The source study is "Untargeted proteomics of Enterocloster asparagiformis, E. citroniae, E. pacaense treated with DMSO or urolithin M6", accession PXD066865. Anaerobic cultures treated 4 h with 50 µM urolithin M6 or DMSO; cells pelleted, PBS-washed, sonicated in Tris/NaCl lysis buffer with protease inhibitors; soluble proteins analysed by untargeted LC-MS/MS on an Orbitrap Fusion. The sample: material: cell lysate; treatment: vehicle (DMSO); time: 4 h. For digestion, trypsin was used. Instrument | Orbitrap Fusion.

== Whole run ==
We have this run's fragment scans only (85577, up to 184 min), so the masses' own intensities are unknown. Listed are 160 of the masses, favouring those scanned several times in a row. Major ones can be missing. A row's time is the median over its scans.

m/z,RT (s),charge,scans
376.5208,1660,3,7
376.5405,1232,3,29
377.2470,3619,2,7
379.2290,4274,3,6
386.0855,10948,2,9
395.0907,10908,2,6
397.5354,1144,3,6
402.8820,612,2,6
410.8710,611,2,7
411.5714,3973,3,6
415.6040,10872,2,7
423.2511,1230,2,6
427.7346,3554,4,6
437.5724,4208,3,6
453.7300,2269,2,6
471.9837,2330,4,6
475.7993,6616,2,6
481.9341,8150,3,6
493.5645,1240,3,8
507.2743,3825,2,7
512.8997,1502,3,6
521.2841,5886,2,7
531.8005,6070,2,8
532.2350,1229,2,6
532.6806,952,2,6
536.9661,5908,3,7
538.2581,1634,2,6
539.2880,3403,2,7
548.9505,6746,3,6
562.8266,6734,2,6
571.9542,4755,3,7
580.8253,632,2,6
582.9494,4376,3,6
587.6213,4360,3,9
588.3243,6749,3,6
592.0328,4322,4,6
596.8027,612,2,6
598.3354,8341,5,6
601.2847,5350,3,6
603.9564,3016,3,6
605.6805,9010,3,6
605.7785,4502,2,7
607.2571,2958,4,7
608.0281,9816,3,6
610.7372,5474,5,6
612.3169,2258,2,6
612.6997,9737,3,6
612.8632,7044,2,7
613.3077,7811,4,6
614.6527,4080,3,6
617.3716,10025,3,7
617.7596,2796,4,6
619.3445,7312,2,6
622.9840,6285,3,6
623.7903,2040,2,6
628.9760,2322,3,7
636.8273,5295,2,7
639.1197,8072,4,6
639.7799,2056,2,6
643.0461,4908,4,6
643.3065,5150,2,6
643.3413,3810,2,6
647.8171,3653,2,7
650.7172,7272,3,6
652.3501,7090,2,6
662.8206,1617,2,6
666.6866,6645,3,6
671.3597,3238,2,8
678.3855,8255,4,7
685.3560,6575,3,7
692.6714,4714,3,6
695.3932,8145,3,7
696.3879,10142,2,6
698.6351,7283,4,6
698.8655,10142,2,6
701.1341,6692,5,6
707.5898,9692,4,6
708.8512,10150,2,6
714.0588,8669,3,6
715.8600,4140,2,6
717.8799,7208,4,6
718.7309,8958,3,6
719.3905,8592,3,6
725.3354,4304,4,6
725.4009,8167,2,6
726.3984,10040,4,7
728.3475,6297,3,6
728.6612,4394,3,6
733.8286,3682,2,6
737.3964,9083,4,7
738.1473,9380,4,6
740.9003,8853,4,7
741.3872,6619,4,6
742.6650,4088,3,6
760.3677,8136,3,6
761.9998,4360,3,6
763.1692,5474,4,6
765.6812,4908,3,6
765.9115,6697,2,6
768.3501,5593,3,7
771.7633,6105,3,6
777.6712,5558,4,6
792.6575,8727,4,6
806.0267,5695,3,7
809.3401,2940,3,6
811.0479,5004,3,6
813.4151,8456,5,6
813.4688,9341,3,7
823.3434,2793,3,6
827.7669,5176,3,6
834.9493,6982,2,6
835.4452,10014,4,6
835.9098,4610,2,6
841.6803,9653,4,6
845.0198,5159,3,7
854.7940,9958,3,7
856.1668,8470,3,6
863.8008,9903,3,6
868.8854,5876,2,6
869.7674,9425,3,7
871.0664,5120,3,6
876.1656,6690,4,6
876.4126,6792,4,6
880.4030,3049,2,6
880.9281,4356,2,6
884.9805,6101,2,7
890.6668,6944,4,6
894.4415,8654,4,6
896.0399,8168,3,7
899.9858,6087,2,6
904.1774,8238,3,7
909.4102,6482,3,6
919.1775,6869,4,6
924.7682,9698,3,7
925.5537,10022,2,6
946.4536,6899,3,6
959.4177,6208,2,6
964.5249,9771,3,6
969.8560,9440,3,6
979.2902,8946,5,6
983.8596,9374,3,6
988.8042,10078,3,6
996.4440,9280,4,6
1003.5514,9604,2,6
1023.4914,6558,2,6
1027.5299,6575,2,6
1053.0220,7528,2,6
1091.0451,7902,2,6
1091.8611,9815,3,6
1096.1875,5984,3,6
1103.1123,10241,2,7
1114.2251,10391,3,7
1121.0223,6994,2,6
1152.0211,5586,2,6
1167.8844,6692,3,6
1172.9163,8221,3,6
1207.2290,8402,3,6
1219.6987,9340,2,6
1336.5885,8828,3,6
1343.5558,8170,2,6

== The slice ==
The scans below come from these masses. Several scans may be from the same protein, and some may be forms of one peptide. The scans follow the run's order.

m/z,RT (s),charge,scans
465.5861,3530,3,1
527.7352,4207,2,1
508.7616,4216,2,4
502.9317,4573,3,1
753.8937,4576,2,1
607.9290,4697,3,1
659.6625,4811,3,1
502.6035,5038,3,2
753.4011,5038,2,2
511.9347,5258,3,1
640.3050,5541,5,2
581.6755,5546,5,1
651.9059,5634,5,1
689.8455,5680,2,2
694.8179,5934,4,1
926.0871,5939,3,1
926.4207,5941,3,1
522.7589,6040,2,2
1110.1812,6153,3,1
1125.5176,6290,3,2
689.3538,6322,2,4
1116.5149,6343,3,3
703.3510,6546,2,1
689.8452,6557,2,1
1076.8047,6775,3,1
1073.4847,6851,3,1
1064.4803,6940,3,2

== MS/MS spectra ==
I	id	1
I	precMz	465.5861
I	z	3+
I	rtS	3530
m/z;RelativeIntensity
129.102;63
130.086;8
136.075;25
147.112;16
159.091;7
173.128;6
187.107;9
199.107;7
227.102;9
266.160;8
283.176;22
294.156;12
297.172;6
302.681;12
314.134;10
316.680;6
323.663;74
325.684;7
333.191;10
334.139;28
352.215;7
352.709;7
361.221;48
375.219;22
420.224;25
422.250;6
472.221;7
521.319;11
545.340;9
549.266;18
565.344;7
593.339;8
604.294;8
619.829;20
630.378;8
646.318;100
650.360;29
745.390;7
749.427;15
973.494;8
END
Candidate sequences:
1. GVHKVEVPESWK - 0.99
Protein: Pyruvate:ferredoxin oxidoreductase (nifJ, A0A3E2VL12, Enterocloster citroniae)
Peak labels: a2 129.10, y1-NH3 130.09, y1 147.11, Imm-W 159.09, int. PE-CO 199.11, int. PE 227.10, a3 266.16, b3 294.16, int. PES 314.13, b6-H2O 2+ 316.68, y5 2+ 323.66, b6 2+ 325.68, y2 333.19, b7 2+ 375.22, y3 420.22, b4 422.25, b5 521.32, y4 549.27, y10 2+ 619.83, y5 646.32, b6 650.36, y6 745.39, b7 749.43, y8 973.49

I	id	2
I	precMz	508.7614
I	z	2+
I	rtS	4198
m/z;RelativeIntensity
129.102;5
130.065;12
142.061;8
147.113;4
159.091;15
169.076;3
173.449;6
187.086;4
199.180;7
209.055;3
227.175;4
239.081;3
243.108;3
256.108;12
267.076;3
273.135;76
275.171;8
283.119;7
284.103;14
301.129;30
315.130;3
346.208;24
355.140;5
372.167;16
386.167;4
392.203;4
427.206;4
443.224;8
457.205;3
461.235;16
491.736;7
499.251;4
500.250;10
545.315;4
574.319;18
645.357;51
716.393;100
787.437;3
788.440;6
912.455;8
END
Candidate sequences:
1. NWAAIDAGAK - 0.99
Protein: Pyruvate:ferredoxin oxidoreductase (nifJ, A0A3E2VL12, Enterocloster citroniae)
Peak labels: y1-H2O 129.10, y1 147.11, Imm-W 159.09, a2 273.14, y3 275.17, b2-H2O 283.12, b2-NH3 284.10, b2 301.13, int. DAGA 315.13, y4 346.21, b3-NH3 355.14, b3 372.17, y5-H2O 443.22, y5 461.24, prec-NH3 2+ 500.25, y6 574.32, y7 645.36, y8 716.39

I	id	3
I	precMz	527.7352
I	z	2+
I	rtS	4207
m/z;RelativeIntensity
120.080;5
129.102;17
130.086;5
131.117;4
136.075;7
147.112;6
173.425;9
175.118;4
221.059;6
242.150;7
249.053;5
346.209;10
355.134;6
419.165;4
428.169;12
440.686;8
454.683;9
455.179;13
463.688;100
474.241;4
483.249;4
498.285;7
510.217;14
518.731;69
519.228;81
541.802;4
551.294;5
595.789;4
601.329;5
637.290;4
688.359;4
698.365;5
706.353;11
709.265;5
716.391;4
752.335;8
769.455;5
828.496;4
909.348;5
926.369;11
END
Candidate sequences: unknown

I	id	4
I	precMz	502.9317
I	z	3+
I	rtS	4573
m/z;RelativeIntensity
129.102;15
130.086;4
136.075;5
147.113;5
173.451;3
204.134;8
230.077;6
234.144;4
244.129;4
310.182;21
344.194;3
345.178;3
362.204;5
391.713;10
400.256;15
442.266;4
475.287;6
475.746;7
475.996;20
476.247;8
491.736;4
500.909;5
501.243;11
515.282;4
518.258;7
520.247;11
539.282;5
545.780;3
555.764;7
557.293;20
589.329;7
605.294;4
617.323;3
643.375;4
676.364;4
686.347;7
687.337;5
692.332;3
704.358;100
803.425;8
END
Candidate sequences:
1. KDVVDFVN[Deamidated]NIQSK - 0.95
Protein: Pyruvate:ferredoxin oxidoreductase (nifJ, A0A3E2VL12, Enterocloster citroniae)
Peak labels: y1-H2O 129.10, y1-NH3 130.09, y1 147.11, int. N[Deamidated]N 230.08, y2 234.14, b2 244.13, y3-H2O 344.19, y3-NH3 345.18, y3 362.20, b4 442.27, y4 475.29, y8 2+ 475.75, y8 2+ isotope 476.25, b5-H2O 539.28, b5 557.29, y5 589.33, a6 676.36, b6-H2O 686.35, b6-NH3 687.34, b6 704.36, b7 803.43

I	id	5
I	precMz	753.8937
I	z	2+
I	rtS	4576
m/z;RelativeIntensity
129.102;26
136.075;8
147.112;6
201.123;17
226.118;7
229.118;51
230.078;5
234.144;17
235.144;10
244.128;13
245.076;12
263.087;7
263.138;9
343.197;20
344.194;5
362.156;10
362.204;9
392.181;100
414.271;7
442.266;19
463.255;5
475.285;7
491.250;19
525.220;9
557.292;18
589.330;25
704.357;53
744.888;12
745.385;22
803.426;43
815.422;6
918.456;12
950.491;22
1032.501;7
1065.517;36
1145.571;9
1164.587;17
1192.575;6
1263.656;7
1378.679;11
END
The same neutral mass as scan 4, in a different charge state and at about the same time. Shared peaks include scan 4's b5, b6, b7, y1, y2, y3, y4 and y5.
Candidate sequences:
1. KDVVDFVN[Deamidated]NIQSK - 0.99
Protein: Pyruvate:ferredoxin oxidoreductase (nifJ, A0A3E2VL12, Enterocloster citroniae)
Peak labels: y1-H2O 129.10, y1 147.11, b2-H2O 226.12, int. N[Deamidated]N 230.08, y2 234.14, b2 244.13, b3 343.20, y3-H2O 344.19, y3 362.20, a4 414.27, b4 442.27, y4 475.29, b5 557.29, y5 589.33, b6 704.36, prec-H2O 2+ 744.89, prec-NH3 2+ 745.39, b7 803.43, b8 918.46, y8 950.49, b9 1032.50, y9 1065.52, b10 1145.57, y10 1164.59, y11 1263.66, y12 1378.68

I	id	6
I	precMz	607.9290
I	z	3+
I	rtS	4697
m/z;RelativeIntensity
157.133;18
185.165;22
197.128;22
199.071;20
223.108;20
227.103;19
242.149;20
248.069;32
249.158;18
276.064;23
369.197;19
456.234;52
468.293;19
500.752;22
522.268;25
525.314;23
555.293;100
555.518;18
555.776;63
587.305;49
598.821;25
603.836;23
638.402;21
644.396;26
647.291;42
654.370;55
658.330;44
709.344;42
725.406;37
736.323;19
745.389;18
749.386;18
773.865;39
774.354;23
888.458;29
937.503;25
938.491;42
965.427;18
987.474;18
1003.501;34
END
Candidate sequences:
1. NC[+58.0055]EDEGLDYAVVSHGR - 0.90
Protein: Pyruvate:ferredoxin oxidoreductase (nifJ, A0A3E2VL12, Enterocloster citroniae)
Peak labels: a2 248.07, b2 276.06, y3 369.20, y4 456.23, y5 555.29, y11 2+ 587.31, y6 654.37, y13 2+ 709.34, y7 725.41, y14 2+ 773.87, y8 888.46, y9 1003.50

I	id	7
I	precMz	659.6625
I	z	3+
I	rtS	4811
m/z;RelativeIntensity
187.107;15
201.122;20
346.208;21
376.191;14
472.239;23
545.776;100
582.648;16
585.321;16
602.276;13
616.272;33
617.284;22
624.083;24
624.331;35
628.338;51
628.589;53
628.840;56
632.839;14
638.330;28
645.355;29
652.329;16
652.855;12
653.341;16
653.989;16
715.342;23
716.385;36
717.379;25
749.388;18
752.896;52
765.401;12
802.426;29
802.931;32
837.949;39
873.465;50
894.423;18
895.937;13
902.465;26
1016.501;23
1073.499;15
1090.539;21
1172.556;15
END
Candidate sequences:
1. K[Carboxymethyl]GEDVVM[Oxidation]KNWAAIDAGAK - 0.35
2. anything else - 0.65
Protein: Pyruvate:ferredoxin oxidoreductase (nifJ, A0A3E2VL12, Enterocloster citroniae), if the peptide is right
Peak labels: y2-NH3 201.12, y4 346.21, b8-H2O 2+ 472.24, y7-NH3 628.34, prec-CH4SO 3+ 638.33, y7 645.36, prec-NH3 3+ 653.99, y8 716.39, y17 2+ 895.94, y9 902.47, y10 1016.50

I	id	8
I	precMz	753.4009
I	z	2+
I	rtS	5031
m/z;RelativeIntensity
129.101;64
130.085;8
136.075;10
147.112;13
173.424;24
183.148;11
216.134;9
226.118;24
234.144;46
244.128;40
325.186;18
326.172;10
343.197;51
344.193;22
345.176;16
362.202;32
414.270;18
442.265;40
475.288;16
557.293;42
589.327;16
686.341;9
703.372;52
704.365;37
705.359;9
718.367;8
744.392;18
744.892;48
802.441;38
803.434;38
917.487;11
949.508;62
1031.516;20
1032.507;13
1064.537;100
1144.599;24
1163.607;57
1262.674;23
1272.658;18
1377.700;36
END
Relative to scan 5, this peptide measures about 0.99 Da lighter. The peaks in common include that scan's b5, b6, b7, y1, y2, y3, y4 and y5. Shifted by that mass: that scan's b9 to 1031.52, b10 to 1144.60, y8 to 949.51, y9 to 1064.54, y10 to 1163.61.
Candidate sequences:
1. KDVVDFVNNIQSK - 0.99
Protein: Pyruvate:ferredoxin oxidoreductase (nifJ, A0A3E2VL12, Enterocloster citroniae)
Peak labels: y1-H2O 129.10, y1-NH3 130.09, y1 147.11, a2 216.13, b2-H2O 226.12, y2 234.14, b2 244.13, b3-H2O 325.19, b3-NH3 326.17, b3 343.20, y3-H2O 344.19, y3-NH3 345.18, y3 362.20, a4 414.27, b4 442.27, y4 475.29, b5 557.29, y5 589.33, y6 703.37, b6 704.37, prec-H2O 2+ 744.39, prec-NH3 2+ 744.89, y7 802.44, b7 803.43, y8 949.51, b9 1031.52, y9 1064.54, b10 1144.60, y10 1163.61, y11 1262.67, b11 1272.66, y12 1377.70

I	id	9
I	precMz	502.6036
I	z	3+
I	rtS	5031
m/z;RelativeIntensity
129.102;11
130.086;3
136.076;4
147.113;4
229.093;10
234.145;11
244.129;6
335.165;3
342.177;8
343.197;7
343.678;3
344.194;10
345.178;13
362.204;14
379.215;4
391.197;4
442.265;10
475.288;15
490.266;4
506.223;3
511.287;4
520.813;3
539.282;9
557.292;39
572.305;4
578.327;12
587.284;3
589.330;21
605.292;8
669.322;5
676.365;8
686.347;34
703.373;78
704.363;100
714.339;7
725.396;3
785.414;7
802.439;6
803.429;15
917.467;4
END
Same neutral mass as scan 8, in a different charge state and at about the same time. The peaks in common include scan 8's b7, y1, y2, y3, y4, y5, y6 and y7.
Candidate sequences:
1. KDVVDFVNNIQSK - 0.99
Protein: Pyruvate:ferredoxin oxidoreductase (nifJ, A0A3E2VL12, Enterocloster citroniae)
Peak labels: y1-H2O 129.10, y1-NH3 130.09, y1 147.11, int. NN 229.09, y2 234.15, b2 244.13, int. NNI 342.18, b3 343.20, b6-H2O 2+ 343.68, y3-H2O 344.19, y3-NH3 345.18, y3 362.20, b4 442.27, y4 475.29, b5-H2O 539.28, b5 557.29, y5-NH3 572.31, y5 589.33, a6 676.37, b6-H2O 686.35, y6 703.37, b6 704.36, b7-H2O 785.41, y7 802.44, b7 803.43, b8 917.47

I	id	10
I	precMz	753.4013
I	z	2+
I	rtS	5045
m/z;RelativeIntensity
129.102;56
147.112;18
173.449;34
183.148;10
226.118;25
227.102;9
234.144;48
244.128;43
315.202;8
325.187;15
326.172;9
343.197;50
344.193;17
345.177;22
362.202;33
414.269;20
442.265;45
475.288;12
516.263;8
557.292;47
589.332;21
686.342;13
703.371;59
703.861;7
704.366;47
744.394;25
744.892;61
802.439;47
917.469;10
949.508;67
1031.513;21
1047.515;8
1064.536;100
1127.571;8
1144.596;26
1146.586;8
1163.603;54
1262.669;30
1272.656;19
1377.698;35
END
Same precursor as scan 8 and at about the same time. The peaks in common include scan 8's y5, y6, y7, y8, y9, y10, y11 and y12.
Candidate sequences:
1. KDVVDFVNNIQSK - 0.99
Protein: Pyruvate:ferredoxin oxidoreductase (nifJ, A0A3E2VL12, Enterocloster citroniae)
Peak labels: y1-H2O 129.10, y1 147.11, b2-H2O 226.12, b2-NH3 227.10, y2 234.14, b2 244.13, a3 315.20, b3-H2O 325.19, b3-NH3 326.17, b3 343.20, y3-H2O 344.19, y3-NH3 345.18, y3 362.20, a4 414.27, b4 442.27, y4 475.29, b9 2+ 516.26, b5 557.29, y5 589.33, b6-H2O 686.34, y6 703.37, b6 704.37, prec-H2O 2+ 744.39, prec-NH3 2+ 744.89, y7 802.44, b8 917.47, y8 949.51, b9 1031.51, y9-NH3 1047.52, y9 1064.54, b10-NH3 1127.57, b10 1144.60, y10-NH3 1146.59, y10 1163.60, y11 1262.67, b11 1272.66, y12 1377.70

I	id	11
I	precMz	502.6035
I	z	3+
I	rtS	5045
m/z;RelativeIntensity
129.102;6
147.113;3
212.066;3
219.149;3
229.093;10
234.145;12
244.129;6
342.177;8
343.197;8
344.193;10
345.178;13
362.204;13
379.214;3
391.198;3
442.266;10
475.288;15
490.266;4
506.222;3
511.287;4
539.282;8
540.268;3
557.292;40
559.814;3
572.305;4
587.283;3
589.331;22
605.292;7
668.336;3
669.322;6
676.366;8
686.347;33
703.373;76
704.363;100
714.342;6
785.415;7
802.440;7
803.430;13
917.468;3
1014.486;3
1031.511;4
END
Same precursor as scan 9 and at about the same time. Recurring here: that scan's b8, y1, y2, y3, y4, y5, y6 and y7.
Candidate sequences:
1. KDVVDFVNNIQSK - 0.99
Protein: Pyruvate:ferredoxin oxidoreductase (nifJ, A0A3E2VL12, Enterocloster citroniae)
Peak labels: y1-H2O 129.10, y1 147.11, int. NN 229.09, y2 234.15, b2 244.13, int. NNI 342.18, b3 343.20, y3-H2O 344.19, y3-NH3 345.18, y3 362.20, b4 442.27, y4 475.29, b5-H2O 539.28, b5-NH3 540.27, b5 557.29, y5-NH3 572.31, y5 589.33, a6 676.37, b6-H2O 686.35, y6 703.37, b6 704.36, b7-H2O 785.42, y7 802.44, b7 803.43, b8 917.47, b9-NH3 1014.49, b9 1031.51

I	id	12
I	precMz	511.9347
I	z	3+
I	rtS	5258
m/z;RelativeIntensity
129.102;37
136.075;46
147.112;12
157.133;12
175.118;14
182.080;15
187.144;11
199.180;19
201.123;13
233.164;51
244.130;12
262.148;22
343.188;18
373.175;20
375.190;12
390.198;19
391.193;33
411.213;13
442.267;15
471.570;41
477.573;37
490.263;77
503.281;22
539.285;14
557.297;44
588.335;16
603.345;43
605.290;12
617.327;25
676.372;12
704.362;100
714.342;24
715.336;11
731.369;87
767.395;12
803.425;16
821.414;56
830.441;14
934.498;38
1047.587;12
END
Relative to scan 9, this peptide measures about 27.99 Da heavier. Recurring here: scan 9's b2, b4, b5, b6, b7 and y1. Moved by the same mass: that scan's y3 to 390.20, y4 to 503.28, y5 to 617.33, y6 to 731.37, y7 to 830.44.
Candidate sequences:
1. KDVVDFVNNIQS[Formyl]K - 0.90
Protein: Pyruvate:ferredoxin oxidoreductase (nifJ, A0A3E2VL12, Enterocloster citroniae)
Peak labels: y1-H2O 129.10, y1 147.11, b2 244.13, y3-NH3 373.18, y3 390.20, b4 442.27, y4 503.28, b5-H2O 539.29, b5 557.30, y5 617.33, a6 676.37, b6 704.36, y6-NH3 714.34, y6 731.37, prec 2+ 767.40, b7 803.43, y7 830.44

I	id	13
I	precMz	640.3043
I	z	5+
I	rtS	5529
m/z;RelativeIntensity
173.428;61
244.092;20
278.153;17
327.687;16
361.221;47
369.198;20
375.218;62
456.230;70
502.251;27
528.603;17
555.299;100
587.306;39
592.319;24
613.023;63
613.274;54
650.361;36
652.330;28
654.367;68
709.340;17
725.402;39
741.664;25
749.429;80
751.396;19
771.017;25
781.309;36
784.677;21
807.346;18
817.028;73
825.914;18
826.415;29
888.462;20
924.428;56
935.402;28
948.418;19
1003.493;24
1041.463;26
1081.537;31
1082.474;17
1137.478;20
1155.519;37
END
Against scan 6, the neutral mass is about 1375.72 Da heavier. Shared peaks include that scan's y4, y5, y6, y7, y8, y9, y11 2+ and y13 2+.
Candidate sequences:
1. GVHKVEVPESWKNC[+58.0055]EDEGLDYAVVSHGR - 0.90
Protein: Pyruvate:ferredoxin oxidoreductase (nifJ, A0A3E2VL12, Enterocloster citroniae)
Peak labels: y5 2+ 278.15, y6 2+ 327.69, y3 369.20, b7 2+ 375.22, y4 456.23, y9 2+ 502.25, y5 555.30, y11 2+ 587.31, b6 650.36, y6 654.37, y13 2+ 709.34, y7 725.40, y19 3+ 741.66, b7 749.43, y20 3+ 784.68, y21 3+ 817.03, y8 888.46, y9 1003.49, b18 2+ 1041.46, b20 2+ 1155.52

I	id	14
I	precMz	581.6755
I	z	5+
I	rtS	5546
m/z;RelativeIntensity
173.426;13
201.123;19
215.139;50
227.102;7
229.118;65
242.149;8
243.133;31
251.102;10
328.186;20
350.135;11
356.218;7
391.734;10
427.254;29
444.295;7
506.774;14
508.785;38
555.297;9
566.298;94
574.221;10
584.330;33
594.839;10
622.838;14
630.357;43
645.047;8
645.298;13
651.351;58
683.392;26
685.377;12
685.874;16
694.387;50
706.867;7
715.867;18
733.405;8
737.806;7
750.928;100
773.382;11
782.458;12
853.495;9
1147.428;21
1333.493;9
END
Candidate sequences:
1. VEVPESWKNC[+58.0055]EDEGLDYAVVSHGRK - 0.90
Protein: Pyruvate:ferredoxin oxidoreductase (nifJ, A0A3E2VL12, Enterocloster citroniae)
Peak labels: a2 201.12, int. PE 227.10, b2 229.12, b3 328.19, int. DYA 350.14, y7 2+ 391.73, y8 2+ 427.25, y9 2+ 508.79, y10 2+ 566.30, y5 584.33, y11 2+ 622.84, y12 2+ 651.35, y6 683.39, y13-H2O 2+ 706.87, y13 2+ 715.87, b12 2+ 737.81, y14 2+ 773.38, y7 782.46, y8 853.50

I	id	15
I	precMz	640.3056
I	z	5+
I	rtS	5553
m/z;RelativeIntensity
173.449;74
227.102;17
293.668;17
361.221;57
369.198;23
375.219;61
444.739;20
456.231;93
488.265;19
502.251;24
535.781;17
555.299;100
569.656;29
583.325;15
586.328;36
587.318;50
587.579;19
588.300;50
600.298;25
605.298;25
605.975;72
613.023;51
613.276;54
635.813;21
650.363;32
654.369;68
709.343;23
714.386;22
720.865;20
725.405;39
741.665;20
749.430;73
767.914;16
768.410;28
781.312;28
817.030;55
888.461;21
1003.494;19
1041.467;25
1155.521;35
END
The same precursor as scan 13 and at about the same time. Recurring here: scan 13's y6, y7, y8, y9, y9 2+, y13 2+, y19 3+ and y21 3+.
Candidate sequences:
1. GVHKVEVPESWKNC[+58.0055]EDEGLDYAVVSHGR - 0.90
Protein: Pyruvate:ferredoxin oxidoreductase (nifJ, A0A3E2VL12, Enterocloster citroniae)
Peak labels: int. PE 227.10, y3 369.20, b7 2+ 375.22, y8 2+ 444.74, y4 456.23, b9 2+ 488.27, y9 2+ 502.25, y5 555.30, b6 650.36, y6 654.37, y13 2+ 709.34, y7 725.41, y19 3+ 741.67, b7 749.43, y21 3+ 817.03, y8 888.46, y9 1003.49, b18 2+ 1041.47, b20 2+ 1155.52

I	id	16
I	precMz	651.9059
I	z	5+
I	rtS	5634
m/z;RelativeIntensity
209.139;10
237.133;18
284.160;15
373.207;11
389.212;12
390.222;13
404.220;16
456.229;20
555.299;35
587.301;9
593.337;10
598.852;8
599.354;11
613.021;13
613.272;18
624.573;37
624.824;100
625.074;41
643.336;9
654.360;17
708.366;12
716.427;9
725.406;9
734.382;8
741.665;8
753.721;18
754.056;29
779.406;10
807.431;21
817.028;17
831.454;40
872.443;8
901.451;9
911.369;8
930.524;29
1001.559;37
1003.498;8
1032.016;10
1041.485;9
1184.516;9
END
Candidate sequences:
1. GVHK[+58.0055]VEVPESWKNC[+58.0055]EDEGLDYAVVSHGR - 0.35
2. anything else - 0.65
Protein: Pyruvate:ferredoxin oxidoreductase (nifJ, A0A3E2VL12, Enterocloster citroniae), if the peptide is right
Peak labels: b7 2+ 404.22, y4 456.23, y5 555.30, y11 2+ 587.30, y6 654.36, b6 708.37, y7 725.41, y19 3+ 741.67, b7 807.43, y21 3+ 817.03, y9 1003.50, b20 2+ 1184.52

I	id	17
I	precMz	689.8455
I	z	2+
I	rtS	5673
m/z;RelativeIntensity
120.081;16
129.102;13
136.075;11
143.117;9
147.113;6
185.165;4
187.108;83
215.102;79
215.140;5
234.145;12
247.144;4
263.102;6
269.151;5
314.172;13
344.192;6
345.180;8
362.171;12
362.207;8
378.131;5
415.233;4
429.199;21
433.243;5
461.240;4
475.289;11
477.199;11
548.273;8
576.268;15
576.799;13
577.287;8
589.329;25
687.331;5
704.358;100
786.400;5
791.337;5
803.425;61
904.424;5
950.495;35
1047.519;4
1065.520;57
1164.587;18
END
Compared with scan 5, this peptide measures about 128.10 Da lighter. Shared peaks include that scan's y1, y2, y3, y4, y5, y8, y9 and y10. Moved by the same mass: that scan's b3 to 215.10 (b2 here), b4 to 314.17 (b3 here), b5 to 429.20 (b4 here), b6 to 576.27 (b5 here).
Candidate sequences:
1. DVVDFVN[Deamidated]NIQSK - 0.85
2. DVVDFVNN[Deamidated]IQSK - 0.10
Positional isomers that this scan does not fully resolve.
Protein: Pyruvate:ferredoxin oxidoreductase (nifJ, A0A3E2VL12, Enterocloster citroniae)
Peak labels, taking the likeliest candidate: Imm-F 120.08, y1-H2O 129.10, y1 147.11, a2 187.11, b2 215.10, y2 234.15, int. FV 247.14, int. DF 263.10, b3 314.17, y3-H2O 344.19, y3-NH3 345.18, int. VDF 362.17, y3 362.21, b4 429.20, int. VVDF 461.24, y4 475.29, int. DFVN[Deamidated] 477.20, a5 548.27, b5 576.27, y5 589.33, y6-NH3 687.33, y6 704.36, y7-NH3 786.40, y7 803.43, y8 950.50, y9-H2O 1047.52, y9 1065.52, y10 1164.59

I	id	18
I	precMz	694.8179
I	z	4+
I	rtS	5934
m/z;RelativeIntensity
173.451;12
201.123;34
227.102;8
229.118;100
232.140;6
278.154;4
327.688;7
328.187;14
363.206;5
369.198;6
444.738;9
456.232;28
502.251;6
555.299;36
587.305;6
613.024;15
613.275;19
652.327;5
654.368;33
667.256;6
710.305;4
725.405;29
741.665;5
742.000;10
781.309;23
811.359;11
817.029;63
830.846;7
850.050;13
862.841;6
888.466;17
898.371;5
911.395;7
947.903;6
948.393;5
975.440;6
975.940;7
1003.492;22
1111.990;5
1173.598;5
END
Relative to scan 14, the neutral mass is about 128.10 Da lighter. Recurring here: scan 14's b2 and b3. Shifted by that mass, divided by the ion's charge: scan 14's y5 to 456.23 (y4 here), y6 to 555.30 (y5 here), y7 to 654.37 (y6 here), y7 2+ to 327.69 (y6 2+ here), y8 to 725.41 (y7 here).
Candidate sequences:
1. VEVPESWKNC[+58.0055]EDEGLDYAVVSHGR - 0.90
Protein: Pyruvate:ferredoxin oxidoreductase (nifJ, A0A3E2VL12, Enterocloster citroniae)
Peak labels: a2 201.12, int. PE 227.10, b2 229.12, y2 232.14, y5 2+ 278.15, y6 2+ 327.69, b3 328.19, y7 2+ 363.21, y3 369.20, y8 2+ 444.74, y4 456.23, y9 2+ 502.25, y5 555.30, y11 2+ 587.31, y21 4+ 613.02, y21 4+ isotope 613.28, y6 654.37, y7 725.41, y19 3+ 741.67, y19 3+ isotope 742.00, y21 3+ 817.03, b14 2+ 830.85, y22 3+ 850.05, y8 888.47, y16 2+ 911.40, y17 2+ 975.44, y17 2+ isotope 975.94, y9 1003.49, y19 2+ 1111.99, y11 1173.60

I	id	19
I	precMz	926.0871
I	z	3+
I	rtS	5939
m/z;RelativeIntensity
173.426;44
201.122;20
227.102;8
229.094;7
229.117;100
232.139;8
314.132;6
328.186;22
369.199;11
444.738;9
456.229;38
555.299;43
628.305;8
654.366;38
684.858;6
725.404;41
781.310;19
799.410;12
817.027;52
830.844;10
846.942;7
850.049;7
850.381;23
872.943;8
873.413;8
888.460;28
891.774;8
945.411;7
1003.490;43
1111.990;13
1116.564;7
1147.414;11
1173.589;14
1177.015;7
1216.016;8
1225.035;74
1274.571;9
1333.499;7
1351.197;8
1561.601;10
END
Same neutral mass as scan 18, at another charge and at about the same time. The peaks in common include that scan's y7, y8, y8 2+, y9, y11, y19 2+, y21 3+ and y22 3+.
Candidate sequences:
1. VEVPESWKNC[+58.0055]EDEGLDYAVVSHGR - 0.90
Protein: Pyruvate:ferredoxin oxidoreductase (nifJ, A0A3E2VL12, Enterocloster citroniae)
Peak labels: a2 201.12, int. PE 227.10, b2 229.12, y2 232.14, int. PES 314.13, b3 328.19, y3 369.20, y8 2+ 444.74, y4 456.23, y5 555.30, int. PESWK 628.31, y6 654.37, y7 725.40, y21 3+ 817.03, b14 2+ 830.84, y22 3+ 850.05, y8 888.46, y9 1003.49, y19 2+ 1111.99, y10 1116.56, y11 1173.59, y21-H2O 2+ 1216.02, y21 2+ 1225.04, y22 2+ 1274.57

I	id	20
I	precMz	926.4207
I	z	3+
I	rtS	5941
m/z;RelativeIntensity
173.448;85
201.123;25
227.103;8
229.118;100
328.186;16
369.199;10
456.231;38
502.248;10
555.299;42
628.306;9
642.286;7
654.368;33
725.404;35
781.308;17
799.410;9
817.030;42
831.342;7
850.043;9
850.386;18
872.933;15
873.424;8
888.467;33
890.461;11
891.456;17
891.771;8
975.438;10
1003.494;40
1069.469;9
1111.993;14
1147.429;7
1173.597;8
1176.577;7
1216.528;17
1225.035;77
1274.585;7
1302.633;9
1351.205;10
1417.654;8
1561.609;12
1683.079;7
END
Candidate sequences:
1. VEVPESWKNC[+58.0055]EDEGLDYAVVSHGR isolated at M+1 - 0.90
Protein: Pyruvate:ferredoxin oxidoreductase (nifJ, A0A3E2VL12, Enterocloster citroniae)
Peak labels: a2 201.12, int. PE 227.10, b2 229.12, b3 328.19, y3 369.20, y4 456.23, y9 2+ 502.25, y5 555.30, int. PESWK 628.31, y6 654.37, y7 725.40, y21 3+ 817.03, y8 888.47, y17 2+ 975.44, y9 1003.49, y19 2+ 1111.99, y11 1173.60, y21-NH3 2+ 1216.53, y21 2+ 1225.04, y22 2+ 1274.59, y12 1302.63, y13 1417.65

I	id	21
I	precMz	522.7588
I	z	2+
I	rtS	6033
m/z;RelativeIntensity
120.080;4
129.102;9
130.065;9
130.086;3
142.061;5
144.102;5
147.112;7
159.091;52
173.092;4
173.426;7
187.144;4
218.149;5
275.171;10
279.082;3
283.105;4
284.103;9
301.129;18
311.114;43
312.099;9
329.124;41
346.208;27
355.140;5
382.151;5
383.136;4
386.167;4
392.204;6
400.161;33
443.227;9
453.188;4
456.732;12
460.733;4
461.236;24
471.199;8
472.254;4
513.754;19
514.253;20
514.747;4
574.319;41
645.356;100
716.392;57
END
Relative to scan 2, this peptide measures about 27.99 Da heavier. Recurring here: that scan's y1, y3, y4, y5, y6, y7 and y8. Moved by the same mass: scan 2's b2 to 329.12, b3 to 400.16.
Candidate sequences:
1. [Formyl]-NWAAIDAGAK - 0.55
2. anything else - 0.45
Protein: Pyruvate:ferredoxin oxidoreductase (nifJ, A0A3E2VL12, Enterocloster citroniae), if the peptide is right
Peak labels: y1-H2O 129.10, y1-NH3 130.09, y1 147.11, Imm-W 159.09, y2 218.15, y3 275.17, a2 301.13, b2-H2O 311.11, b2-NH3 312.10, b2 329.12, y4 346.21, b3-H2O 382.15, b3-NH3 383.14, b3 400.16, y5-H2O 443.23, b4-H2O 453.19, y5 461.24, b4 471.20, prec-H2O 2+ 513.75, prec-H2O 2+ isotope 514.25, y6 574.32, y7 645.36, y8 716.39

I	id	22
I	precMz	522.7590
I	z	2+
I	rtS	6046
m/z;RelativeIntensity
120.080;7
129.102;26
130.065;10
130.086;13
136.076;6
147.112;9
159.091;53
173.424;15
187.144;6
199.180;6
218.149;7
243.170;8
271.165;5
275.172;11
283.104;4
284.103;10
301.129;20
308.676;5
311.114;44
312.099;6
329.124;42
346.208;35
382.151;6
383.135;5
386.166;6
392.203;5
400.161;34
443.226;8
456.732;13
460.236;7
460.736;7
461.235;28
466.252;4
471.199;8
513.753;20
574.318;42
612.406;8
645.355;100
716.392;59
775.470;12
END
Relative to scan 2, this peptide measures about 28.00 Da heavier. Recurring here: scan 2's y1, y3, y4, y5, y6, y7 and y8. Shifted by that mass: scan 2's b2 to 329.12, b3 to 400.16.
Candidate sequences:
1. [Formyl]-NWAAIDAGAK - 0.65
2. anything else - 0.35
Protein: Pyruvate:ferredoxin oxidoreductase (nifJ, A0A3E2VL12, Enterocloster citroniae), if the peptide is right
Peak labels: y1-H2O 129.10, y1-NH3 130.09, y1 147.11, Imm-W 159.09, y2 218.15, y3 275.17, a2 301.13, b2-H2O 311.11, b2-NH3 312.10, b2 329.12, y4 346.21, b3-H2O 382.15, b3-NH3 383.14, b3 400.16, y5-H2O 443.23, y5 461.24, b4 471.20, prec-H2O 2+ 513.75, y6 574.32, y7 645.36, y8 716.39

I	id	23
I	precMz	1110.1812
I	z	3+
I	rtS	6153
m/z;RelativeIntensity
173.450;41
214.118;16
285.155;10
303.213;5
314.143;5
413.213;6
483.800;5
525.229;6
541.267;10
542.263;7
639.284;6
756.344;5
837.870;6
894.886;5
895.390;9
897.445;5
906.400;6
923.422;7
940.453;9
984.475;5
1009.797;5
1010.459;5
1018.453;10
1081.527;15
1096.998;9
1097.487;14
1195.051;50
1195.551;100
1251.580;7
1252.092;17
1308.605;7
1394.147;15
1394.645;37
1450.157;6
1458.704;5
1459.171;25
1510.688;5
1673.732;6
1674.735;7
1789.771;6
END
Candidate sequences:
1. VNAQEGNNLPVSAFVDYSD[Dehydrated]GSTPSGSSAYEKR - 0.15
2. VNAQEGNNLPVSAFVDYSDGS[Dehydrated]TPSGSSAYEKR - 0.15
3. VNAQEGNNLPVSAFVDYSDGST[Dehydrated]PSGSSAYEKR - 0.05
4. anything else - 0.65
Positional isomers that this scan does not fully resolve.
Protein: Pyruvate:ferredoxin oxidoreductase (nifJ, A0A3E2VL12, Enterocloster citroniae), if the peptide is right
Peak labels, taking the likeliest candidate: b2 214.12, b3 285.16, y2 303.21, int. NAQ 314.14, b4 413.21, b5-NH3 525.23, y10 2+ 541.27, b5 542.26, y17 2+ 894.89, y17 2+ isotope 895.39, y8 897.45, b9-NH3 923.42, b9 940.45, y9 984.48, y10 1081.53, y21 2+ 1097.00, y23 2+ 1195.05, y23 2+ isotope 1195.55, y24 2+ 1251.58, y24 2+ isotope 1252.09, y25 2+ 1308.61, y27 2+ 1394.15, y27 2+ isotope 1394.65, y28-NH3 2+ 1450.16, y15 1510.69, y16 1673.73, y16 isotope 1674.74

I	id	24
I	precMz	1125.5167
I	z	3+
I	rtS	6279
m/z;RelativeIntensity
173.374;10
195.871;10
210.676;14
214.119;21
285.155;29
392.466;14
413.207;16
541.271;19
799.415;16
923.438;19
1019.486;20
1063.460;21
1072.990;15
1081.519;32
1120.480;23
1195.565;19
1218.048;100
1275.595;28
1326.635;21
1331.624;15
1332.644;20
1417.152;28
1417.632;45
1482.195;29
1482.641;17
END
Candidate sequences:
1. VNAQEGNNLPVSAFVDYS[Formyl]DGSTPSGSSAYEKR - 0.20
2. VNAQEGNNLPVS[Formyl]AFVDYSDGSTPSGSSAYEKR - 0.15
3. anything else - 0.65
Positional isomers that this scan does not fully resolve.
Protein: Pyruvate:ferredoxin oxidoreductase (nifJ, A0A3E2VL12, Enterocloster citroniae), if the peptide is right
Peak labels, taking the likeliest candidate: b2 214.12, b3 285.16, b4 413.21, y10 2+ 541.27, b9-NH3 923.44, b10-H2O 1019.49, y10 1081.52, y23 2+ 1218.05, y13 1326.64, y25 2+ 1331.62, y27 2+ 1417.15

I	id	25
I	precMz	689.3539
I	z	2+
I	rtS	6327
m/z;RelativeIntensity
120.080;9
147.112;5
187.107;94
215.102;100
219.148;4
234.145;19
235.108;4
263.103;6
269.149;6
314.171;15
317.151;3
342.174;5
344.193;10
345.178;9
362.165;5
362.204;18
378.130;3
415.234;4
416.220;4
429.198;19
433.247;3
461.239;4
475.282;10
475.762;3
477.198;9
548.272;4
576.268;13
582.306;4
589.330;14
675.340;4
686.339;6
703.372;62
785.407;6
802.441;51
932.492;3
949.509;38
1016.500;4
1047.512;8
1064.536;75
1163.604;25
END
Relative to scan 17, the neutral mass is about 0.98 Da lighter. Recurring here: scan 17's b3, b4, b5, y1, y2, y3, y4 and y5. Moved by the same mass: scan 17's y6 to 703.37, y7 to 802.44, y8 to 949.51, y9 to 1064.54, y10 to 1163.60.
Candidate sequences:
1. DVVDFVNNIQSK - 0.99
Protein: Pyruvate:ferredoxin oxidoreductase (nifJ, A0A3E2VL12, Enterocloster citroniae)
Peak labels: Imm-F 120.08, y1 147.11, a2 187.11, b2 215.10, y2 234.15, int. DF-CO 235.11, int. DF 263.10, b3 314.17, int. NNI 342.17, y3-H2O 344.19, y3-NH3 345.18, y3 362.20, b4 429.20, int. VVDF 461.24, y4 475.28, a5 548.27, b5 576.27, y10 2+ 582.31, y5 589.33, b6 675.34, y6 703.37, y7 802.44, y8 949.51, b9 1016.50, y9-NH3 1047.51, y9 1064.54, y10 1163.60

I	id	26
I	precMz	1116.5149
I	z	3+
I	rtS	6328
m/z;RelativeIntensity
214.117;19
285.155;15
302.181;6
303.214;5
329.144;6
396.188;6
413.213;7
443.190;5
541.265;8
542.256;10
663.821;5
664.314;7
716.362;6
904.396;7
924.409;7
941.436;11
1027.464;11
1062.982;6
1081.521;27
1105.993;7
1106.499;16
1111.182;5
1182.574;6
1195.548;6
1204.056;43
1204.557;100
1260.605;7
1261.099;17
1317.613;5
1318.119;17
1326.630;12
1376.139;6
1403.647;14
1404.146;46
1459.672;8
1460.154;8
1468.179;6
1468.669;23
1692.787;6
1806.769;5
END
Candidate sequences:
1. VNAQEGN[Deamidated]NLPVSAFVDYSDGSTPSGSSAYEKR - 0.55
2. VNAQEGNN[Deamidated]LPVSAFVDYSDGSTPSGSSAYEKR - 0.30
3. anything else - 0.15
Positional isomers that this scan does not fully resolve.
Protein: Pyruvate:ferredoxin oxidoreductase (nifJ, A0A3E2VL12, Enterocloster citroniae)
Peak labels, taking the likeliest candidate: b2 214.12, b3 285.16, y2 303.21, int. AQE 329.14, b4-NH3 396.19, b4 413.21, int. NAQE 443.19, y10 2+ 541.27, b5 542.26, y13 2+ 663.82, b9-NH3 924.41, b9 941.44, y10 1081.52, y21 2+ 1105.99, y21 2+ isotope 1106.50, y11 1182.57, y23-NH3 2+ 1195.55, y23 2+ 1204.06, y23 2+ isotope 1204.56, y24 2+ 1260.61, y24 2+ isotope 1261.10, y25 2+ 1317.61, y13 1326.63, y27 2+ 1403.65, y27 2+ isotope 1404.15, y28-NH3 2+ 1459.67, y28 2+ 1468.18, y17 1806.77

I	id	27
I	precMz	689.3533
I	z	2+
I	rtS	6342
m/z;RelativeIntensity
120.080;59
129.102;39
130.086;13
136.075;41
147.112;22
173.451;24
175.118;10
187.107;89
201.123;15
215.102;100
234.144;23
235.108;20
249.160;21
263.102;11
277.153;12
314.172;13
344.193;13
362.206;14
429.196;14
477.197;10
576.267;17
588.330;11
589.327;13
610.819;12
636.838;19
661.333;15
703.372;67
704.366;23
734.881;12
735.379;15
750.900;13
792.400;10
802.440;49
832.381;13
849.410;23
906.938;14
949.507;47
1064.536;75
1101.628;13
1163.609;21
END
The same precursor as scan 25 and at about the same time. The peaks in common include that scan's y2, y3, y5, y6, y7, y8, y9 and y10.
Candidate sequences:
1. DVVDFVNNIQSK - 0.99
Protein: Pyruvate:ferredoxin oxidoreductase (nifJ, A0A3E2VL12, Enterocloster citroniae)
Peak labels: Imm-F 120.08, y1-H2O 129.10, y1-NH3 130.09, y1 147.11, a2 187.11, b2 215.10, y2 234.14, int. DF-CO 235.11, int. DF 263.10, b3 314.17, y3-H2O 344.19, y3 362.21, b4 429.20, b5 576.27, y5 589.33, y6 703.37, y7 802.44, y8 949.51, y9 1064.54, y10 1163.61

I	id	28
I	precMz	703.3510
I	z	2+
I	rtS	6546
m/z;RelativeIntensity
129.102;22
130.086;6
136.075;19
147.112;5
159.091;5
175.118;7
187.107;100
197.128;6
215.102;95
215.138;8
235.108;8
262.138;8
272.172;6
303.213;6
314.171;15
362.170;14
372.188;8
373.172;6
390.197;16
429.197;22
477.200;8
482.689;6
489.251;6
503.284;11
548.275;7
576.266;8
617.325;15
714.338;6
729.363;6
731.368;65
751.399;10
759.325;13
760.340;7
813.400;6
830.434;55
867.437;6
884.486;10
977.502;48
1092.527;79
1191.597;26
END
Against scan 25, the neutral mass is about 27.99 Da heavier. The peaks in common include scan 25's b2, b3, b4, b5 and y1. Moved by the same mass: scan 25's y2 to 262.14, y3 to 390.20, y4 to 503.28, y5 to 617.33, y6 to 731.37.
Candidate sequences:
1. DVVDFVNNIQS[Formyl]K - 0.90
Protein: Pyruvate:ferredoxin oxidoreductase (nifJ, A0A3E2VL12, Enterocloster citroniae)
Peak labels: y1-H2O 129.10, y1-NH3 130.09, y1 147.11, a2 187.11, b2 215.10, y2 262.14, b3 314.17, int. VDF 362.17, y3-H2O 372.19, y3-NH3 373.17, y3 390.20, b4 429.20, y8 2+ 489.25, y4 503.28, b5 576.27, y5 617.33, y6-NH3 714.34, y6 731.37, y7-NH3 813.40, y7 830.43, y8 977.50, y9 1092.53, y10 1191.60

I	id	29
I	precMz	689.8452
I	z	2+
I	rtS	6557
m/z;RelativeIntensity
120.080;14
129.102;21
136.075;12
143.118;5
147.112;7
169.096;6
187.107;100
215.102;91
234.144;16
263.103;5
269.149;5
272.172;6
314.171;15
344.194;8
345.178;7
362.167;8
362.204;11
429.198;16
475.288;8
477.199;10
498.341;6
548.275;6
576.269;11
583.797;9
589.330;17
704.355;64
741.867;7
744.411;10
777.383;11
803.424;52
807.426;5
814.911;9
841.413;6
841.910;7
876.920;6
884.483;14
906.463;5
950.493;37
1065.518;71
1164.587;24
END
Same precursor as scan 17, but 15 min later. The peaks in common include scan 17's y3, y4, y5, y6, y7, y8, y9 and y10.
Candidate sequences:
1. DVVDFVN[Deamidated]NIQSK - 0.95
Protein: Pyruvate:ferredoxin oxidoreductase (nifJ, A0A3E2VL12, Enterocloster citroniae)
Peak labels: Imm-F 120.08, y1-H2O 129.10, y1 147.11, a2 187.11, b2 215.10, y2 234.14, int. DF 263.10, b3 314.17, y3-H2O 344.19, y3-NH3 345.18, int. VDF 362.17, y3 362.20, b4 429.20, y4 475.29, int. DFVN[Deamidated] 477.20, a5 548.28, b5 576.27, y5 589.33, y6 704.36, y7 803.42, y8 950.49, y9 1065.52, y10 1164.59

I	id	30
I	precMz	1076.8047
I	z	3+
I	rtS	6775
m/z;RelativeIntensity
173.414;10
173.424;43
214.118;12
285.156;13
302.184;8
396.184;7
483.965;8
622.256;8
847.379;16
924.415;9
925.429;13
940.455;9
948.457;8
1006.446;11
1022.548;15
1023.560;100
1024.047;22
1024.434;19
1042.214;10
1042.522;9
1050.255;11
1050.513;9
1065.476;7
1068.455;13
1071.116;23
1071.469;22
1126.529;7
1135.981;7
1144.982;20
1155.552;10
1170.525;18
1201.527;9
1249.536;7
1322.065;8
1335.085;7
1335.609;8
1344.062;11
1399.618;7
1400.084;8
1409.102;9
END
Candidate sequences:
1. VNAQEGNNLPVSAFVDYSDGSTPSGSSAYEK, carrying a potassium ion in place of a proton (+37.956 Da) at an undetermined site - 0.40
2. anything else - 0.60
Protein: Pyruvate:ferredoxin oxidoreductase (nifJ, A0A3E2VL12, Enterocloster citroniae), if the peptide is right
Peak labels: b2 214.12, b3 285.16, b4-NH3 396.18, y9 925.43, b9 940.46, prec-NH3 3+ 1071.12, y22-H2O 2+ 1135.98, y22 2+ 1144.98, y12 1170.53, y23 2+ 1201.53, y24-H2O 2+ 1249.54, y26-H2O 2+ 1335.09, y26 2+ 1344.06, y27-NH3 2+ 1400.08

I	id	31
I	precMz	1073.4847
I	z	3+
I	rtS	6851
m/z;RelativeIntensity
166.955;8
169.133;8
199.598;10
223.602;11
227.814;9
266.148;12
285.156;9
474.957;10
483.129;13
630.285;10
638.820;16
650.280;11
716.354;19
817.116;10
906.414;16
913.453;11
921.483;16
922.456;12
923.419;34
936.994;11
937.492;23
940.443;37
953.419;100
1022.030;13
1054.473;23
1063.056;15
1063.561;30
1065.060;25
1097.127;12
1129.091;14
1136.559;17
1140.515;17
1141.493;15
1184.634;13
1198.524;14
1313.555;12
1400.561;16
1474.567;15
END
Candidate sequences:
1. VNAQEGNNLPVSAFVDYSDGSTPSGSS[Formyl]AYEK - 0.15
2. VNAQEGNNLPVSAFVDYSDGSTPSGS[Formyl]SAYEK - 0.10
3. VNAQEGNNLPVSAFVDYSDGSTPS[Formyl]GSSAYEK - 0.10
4. anything else - 0.65
Positional isomers that this scan does not fully resolve.
Protein: Pyruvate:ferredoxin oxidoreductase (nifJ, A0A3E2VL12, Enterocloster citroniae), if the peptide is right
Peak labels, taking the likeliest candidate: b3 285.16, b9-NH3 923.42, b9 940.44, y9 953.42, y10 1054.47, b11 1136.56, y11 1141.49, y12 1198.52, y13 1313.56, y14 1400.56

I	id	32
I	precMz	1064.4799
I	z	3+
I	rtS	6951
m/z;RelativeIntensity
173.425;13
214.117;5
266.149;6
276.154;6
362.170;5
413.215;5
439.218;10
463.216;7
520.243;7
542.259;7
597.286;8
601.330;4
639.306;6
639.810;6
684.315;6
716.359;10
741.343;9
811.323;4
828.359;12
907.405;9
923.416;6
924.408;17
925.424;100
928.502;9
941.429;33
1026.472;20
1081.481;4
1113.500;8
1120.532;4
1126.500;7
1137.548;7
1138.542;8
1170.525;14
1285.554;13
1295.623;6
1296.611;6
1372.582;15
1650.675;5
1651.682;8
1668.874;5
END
Candidate sequences:
1. VNAQEGN[Deamidated]NLPVSAFVDYSDGSTPSGSSAYEK - 0.65
2. VNAQEGNN[Deamidated]LPVSAFVDYSDGSTPSGSSAYEK - 0.30
Positional isomers that this scan does not fully resolve.
Protein: Pyruvate:ferredoxin oxidoreductase (nifJ, A0A3E2VL12, Enterocloster citroniae)
Peak labels, taking the likeliest candidate: b2 214.12, y2 276.15, y7-H2O 2+ 362.17, b4 413.22, y3 439.22, y9 2+ 463.22, b5 542.26, y5 597.29, int. PVSAFV 601.33, y6 684.32, y7 741.34, b8-NH3 811.32, y9-H2O 907.41, b9-H2O 923.42, b9-NH3 924.41, y9 925.42, b9 941.43, y10 1026.47, y11 1113.50, b11-NH3 1120.53, b11 1137.55, y12 1170.53, y13 1285.55, b13 1295.62, y14 1372.58, y16 1650.68, y16 isotope 1651.68

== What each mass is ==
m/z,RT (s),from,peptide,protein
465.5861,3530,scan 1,GVHKVEVPESWK,nifJ
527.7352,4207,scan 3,unknown,-
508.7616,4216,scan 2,NWAAIDAGAK,nifJ
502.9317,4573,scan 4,KDVVDFVN[Deamidated]NIQSK,nifJ
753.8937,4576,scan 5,KDVVDFVN[Deamidated]NIQSK,nifJ
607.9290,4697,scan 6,NC[+58.0055]EDEGLDYAVVSHGR,nifJ
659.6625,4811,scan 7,K[Carboxymethyl]GEDVVM[Oxidation]KNWAAIDAGAK (only a guess),"nifJ, if the peptide is right"
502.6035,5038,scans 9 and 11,KDVVDFVNNIQSK,nifJ
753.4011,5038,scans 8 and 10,KDVVDFVNNIQSK,nifJ
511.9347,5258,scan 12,KDVVDFVNNIQS[Formyl]K,nifJ
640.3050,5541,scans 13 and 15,GVHKVEVPESWKNC[+58.0055]EDEGLDYAVVSHGR,nifJ
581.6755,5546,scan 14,VEVPESWKNC[+58.0055]EDEGLDYAVVSHGRK,nifJ
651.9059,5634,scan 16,GVHK[+58.0055]VEVPESWKNC[+58.0055]EDEGLDYAVVSHGR (only a guess),"nifJ, if the peptide is right"
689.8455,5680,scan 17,DVVDFVN[Deamidated]NIQSK (site uncertain),nifJ
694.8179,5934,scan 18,VEVPESWKNC[+58.0055]EDEGLDYAVVSHGR,nifJ
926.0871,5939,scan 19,VEVPESWKNC[+58.0055]EDEGLDYAVVSHGR,nifJ
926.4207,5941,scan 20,VEVPESWKNC[+58.0055]EDEGLDYAVVSHGR isolated at M+1,nifJ
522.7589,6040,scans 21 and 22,[Formyl]-NWAAIDAGAK (uncertain),"nifJ, if the peptide is right"
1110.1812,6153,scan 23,VNAQEGNNLPVSAFVDYSD[Dehydrated]GSTPSGSSAYEKR (only a guess),"nifJ, if the peptide is right"
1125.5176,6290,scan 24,VNAQEGNNLPVSAFVDYS[Formyl]DGSTPSGSSAYEKR (only a guess),"nifJ, if the peptide is right"
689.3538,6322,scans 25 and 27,DVVDFVNNIQSK,nifJ
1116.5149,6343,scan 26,VNAQEGN[Deamidated]NLPVSAFVDYSDGSTPSGSSAYEKR (site uncertain),nifJ
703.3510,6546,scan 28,DVVDFVNNIQS[Formyl]K,nifJ
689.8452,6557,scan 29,DVVDFVN[Deamidated]NIQSK,nifJ
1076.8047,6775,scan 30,"VNAQEGNNLPVSAFVDYSDGSTPSGSSAYEK and a potassium ion in place of a proton (+37.956 Da), position not fixed by the fragments (only a guess)","nifJ, if the peptide is right"
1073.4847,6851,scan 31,VNAQEGNNLPVSAFVDYSDGSTPSGSS[Formyl]AYEK (only a guess),"nifJ, if the peptide is right"
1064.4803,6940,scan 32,VNAQEGN[Deamidated]NLPVSAFVDYSDGSTPSGSSAYEK (site uncertain),nifJ

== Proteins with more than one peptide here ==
- Scans 1, 2, 4, 5, 6, 8, 9, 10, 11, 12, 13, 14, 15, 17, 18, 19, 20, 25, 26, 27, 28, 29 and 32: 10 peptides of Pyruvate:ferredoxin oxidoreductase (nifJ, A0A3E2VL12, Enterocloster citroniae). These scans cover residues 598-680 of its 1178 residues. Scans 7, 16, 21, 22, 23, 24, 30 and 31 may belong here too.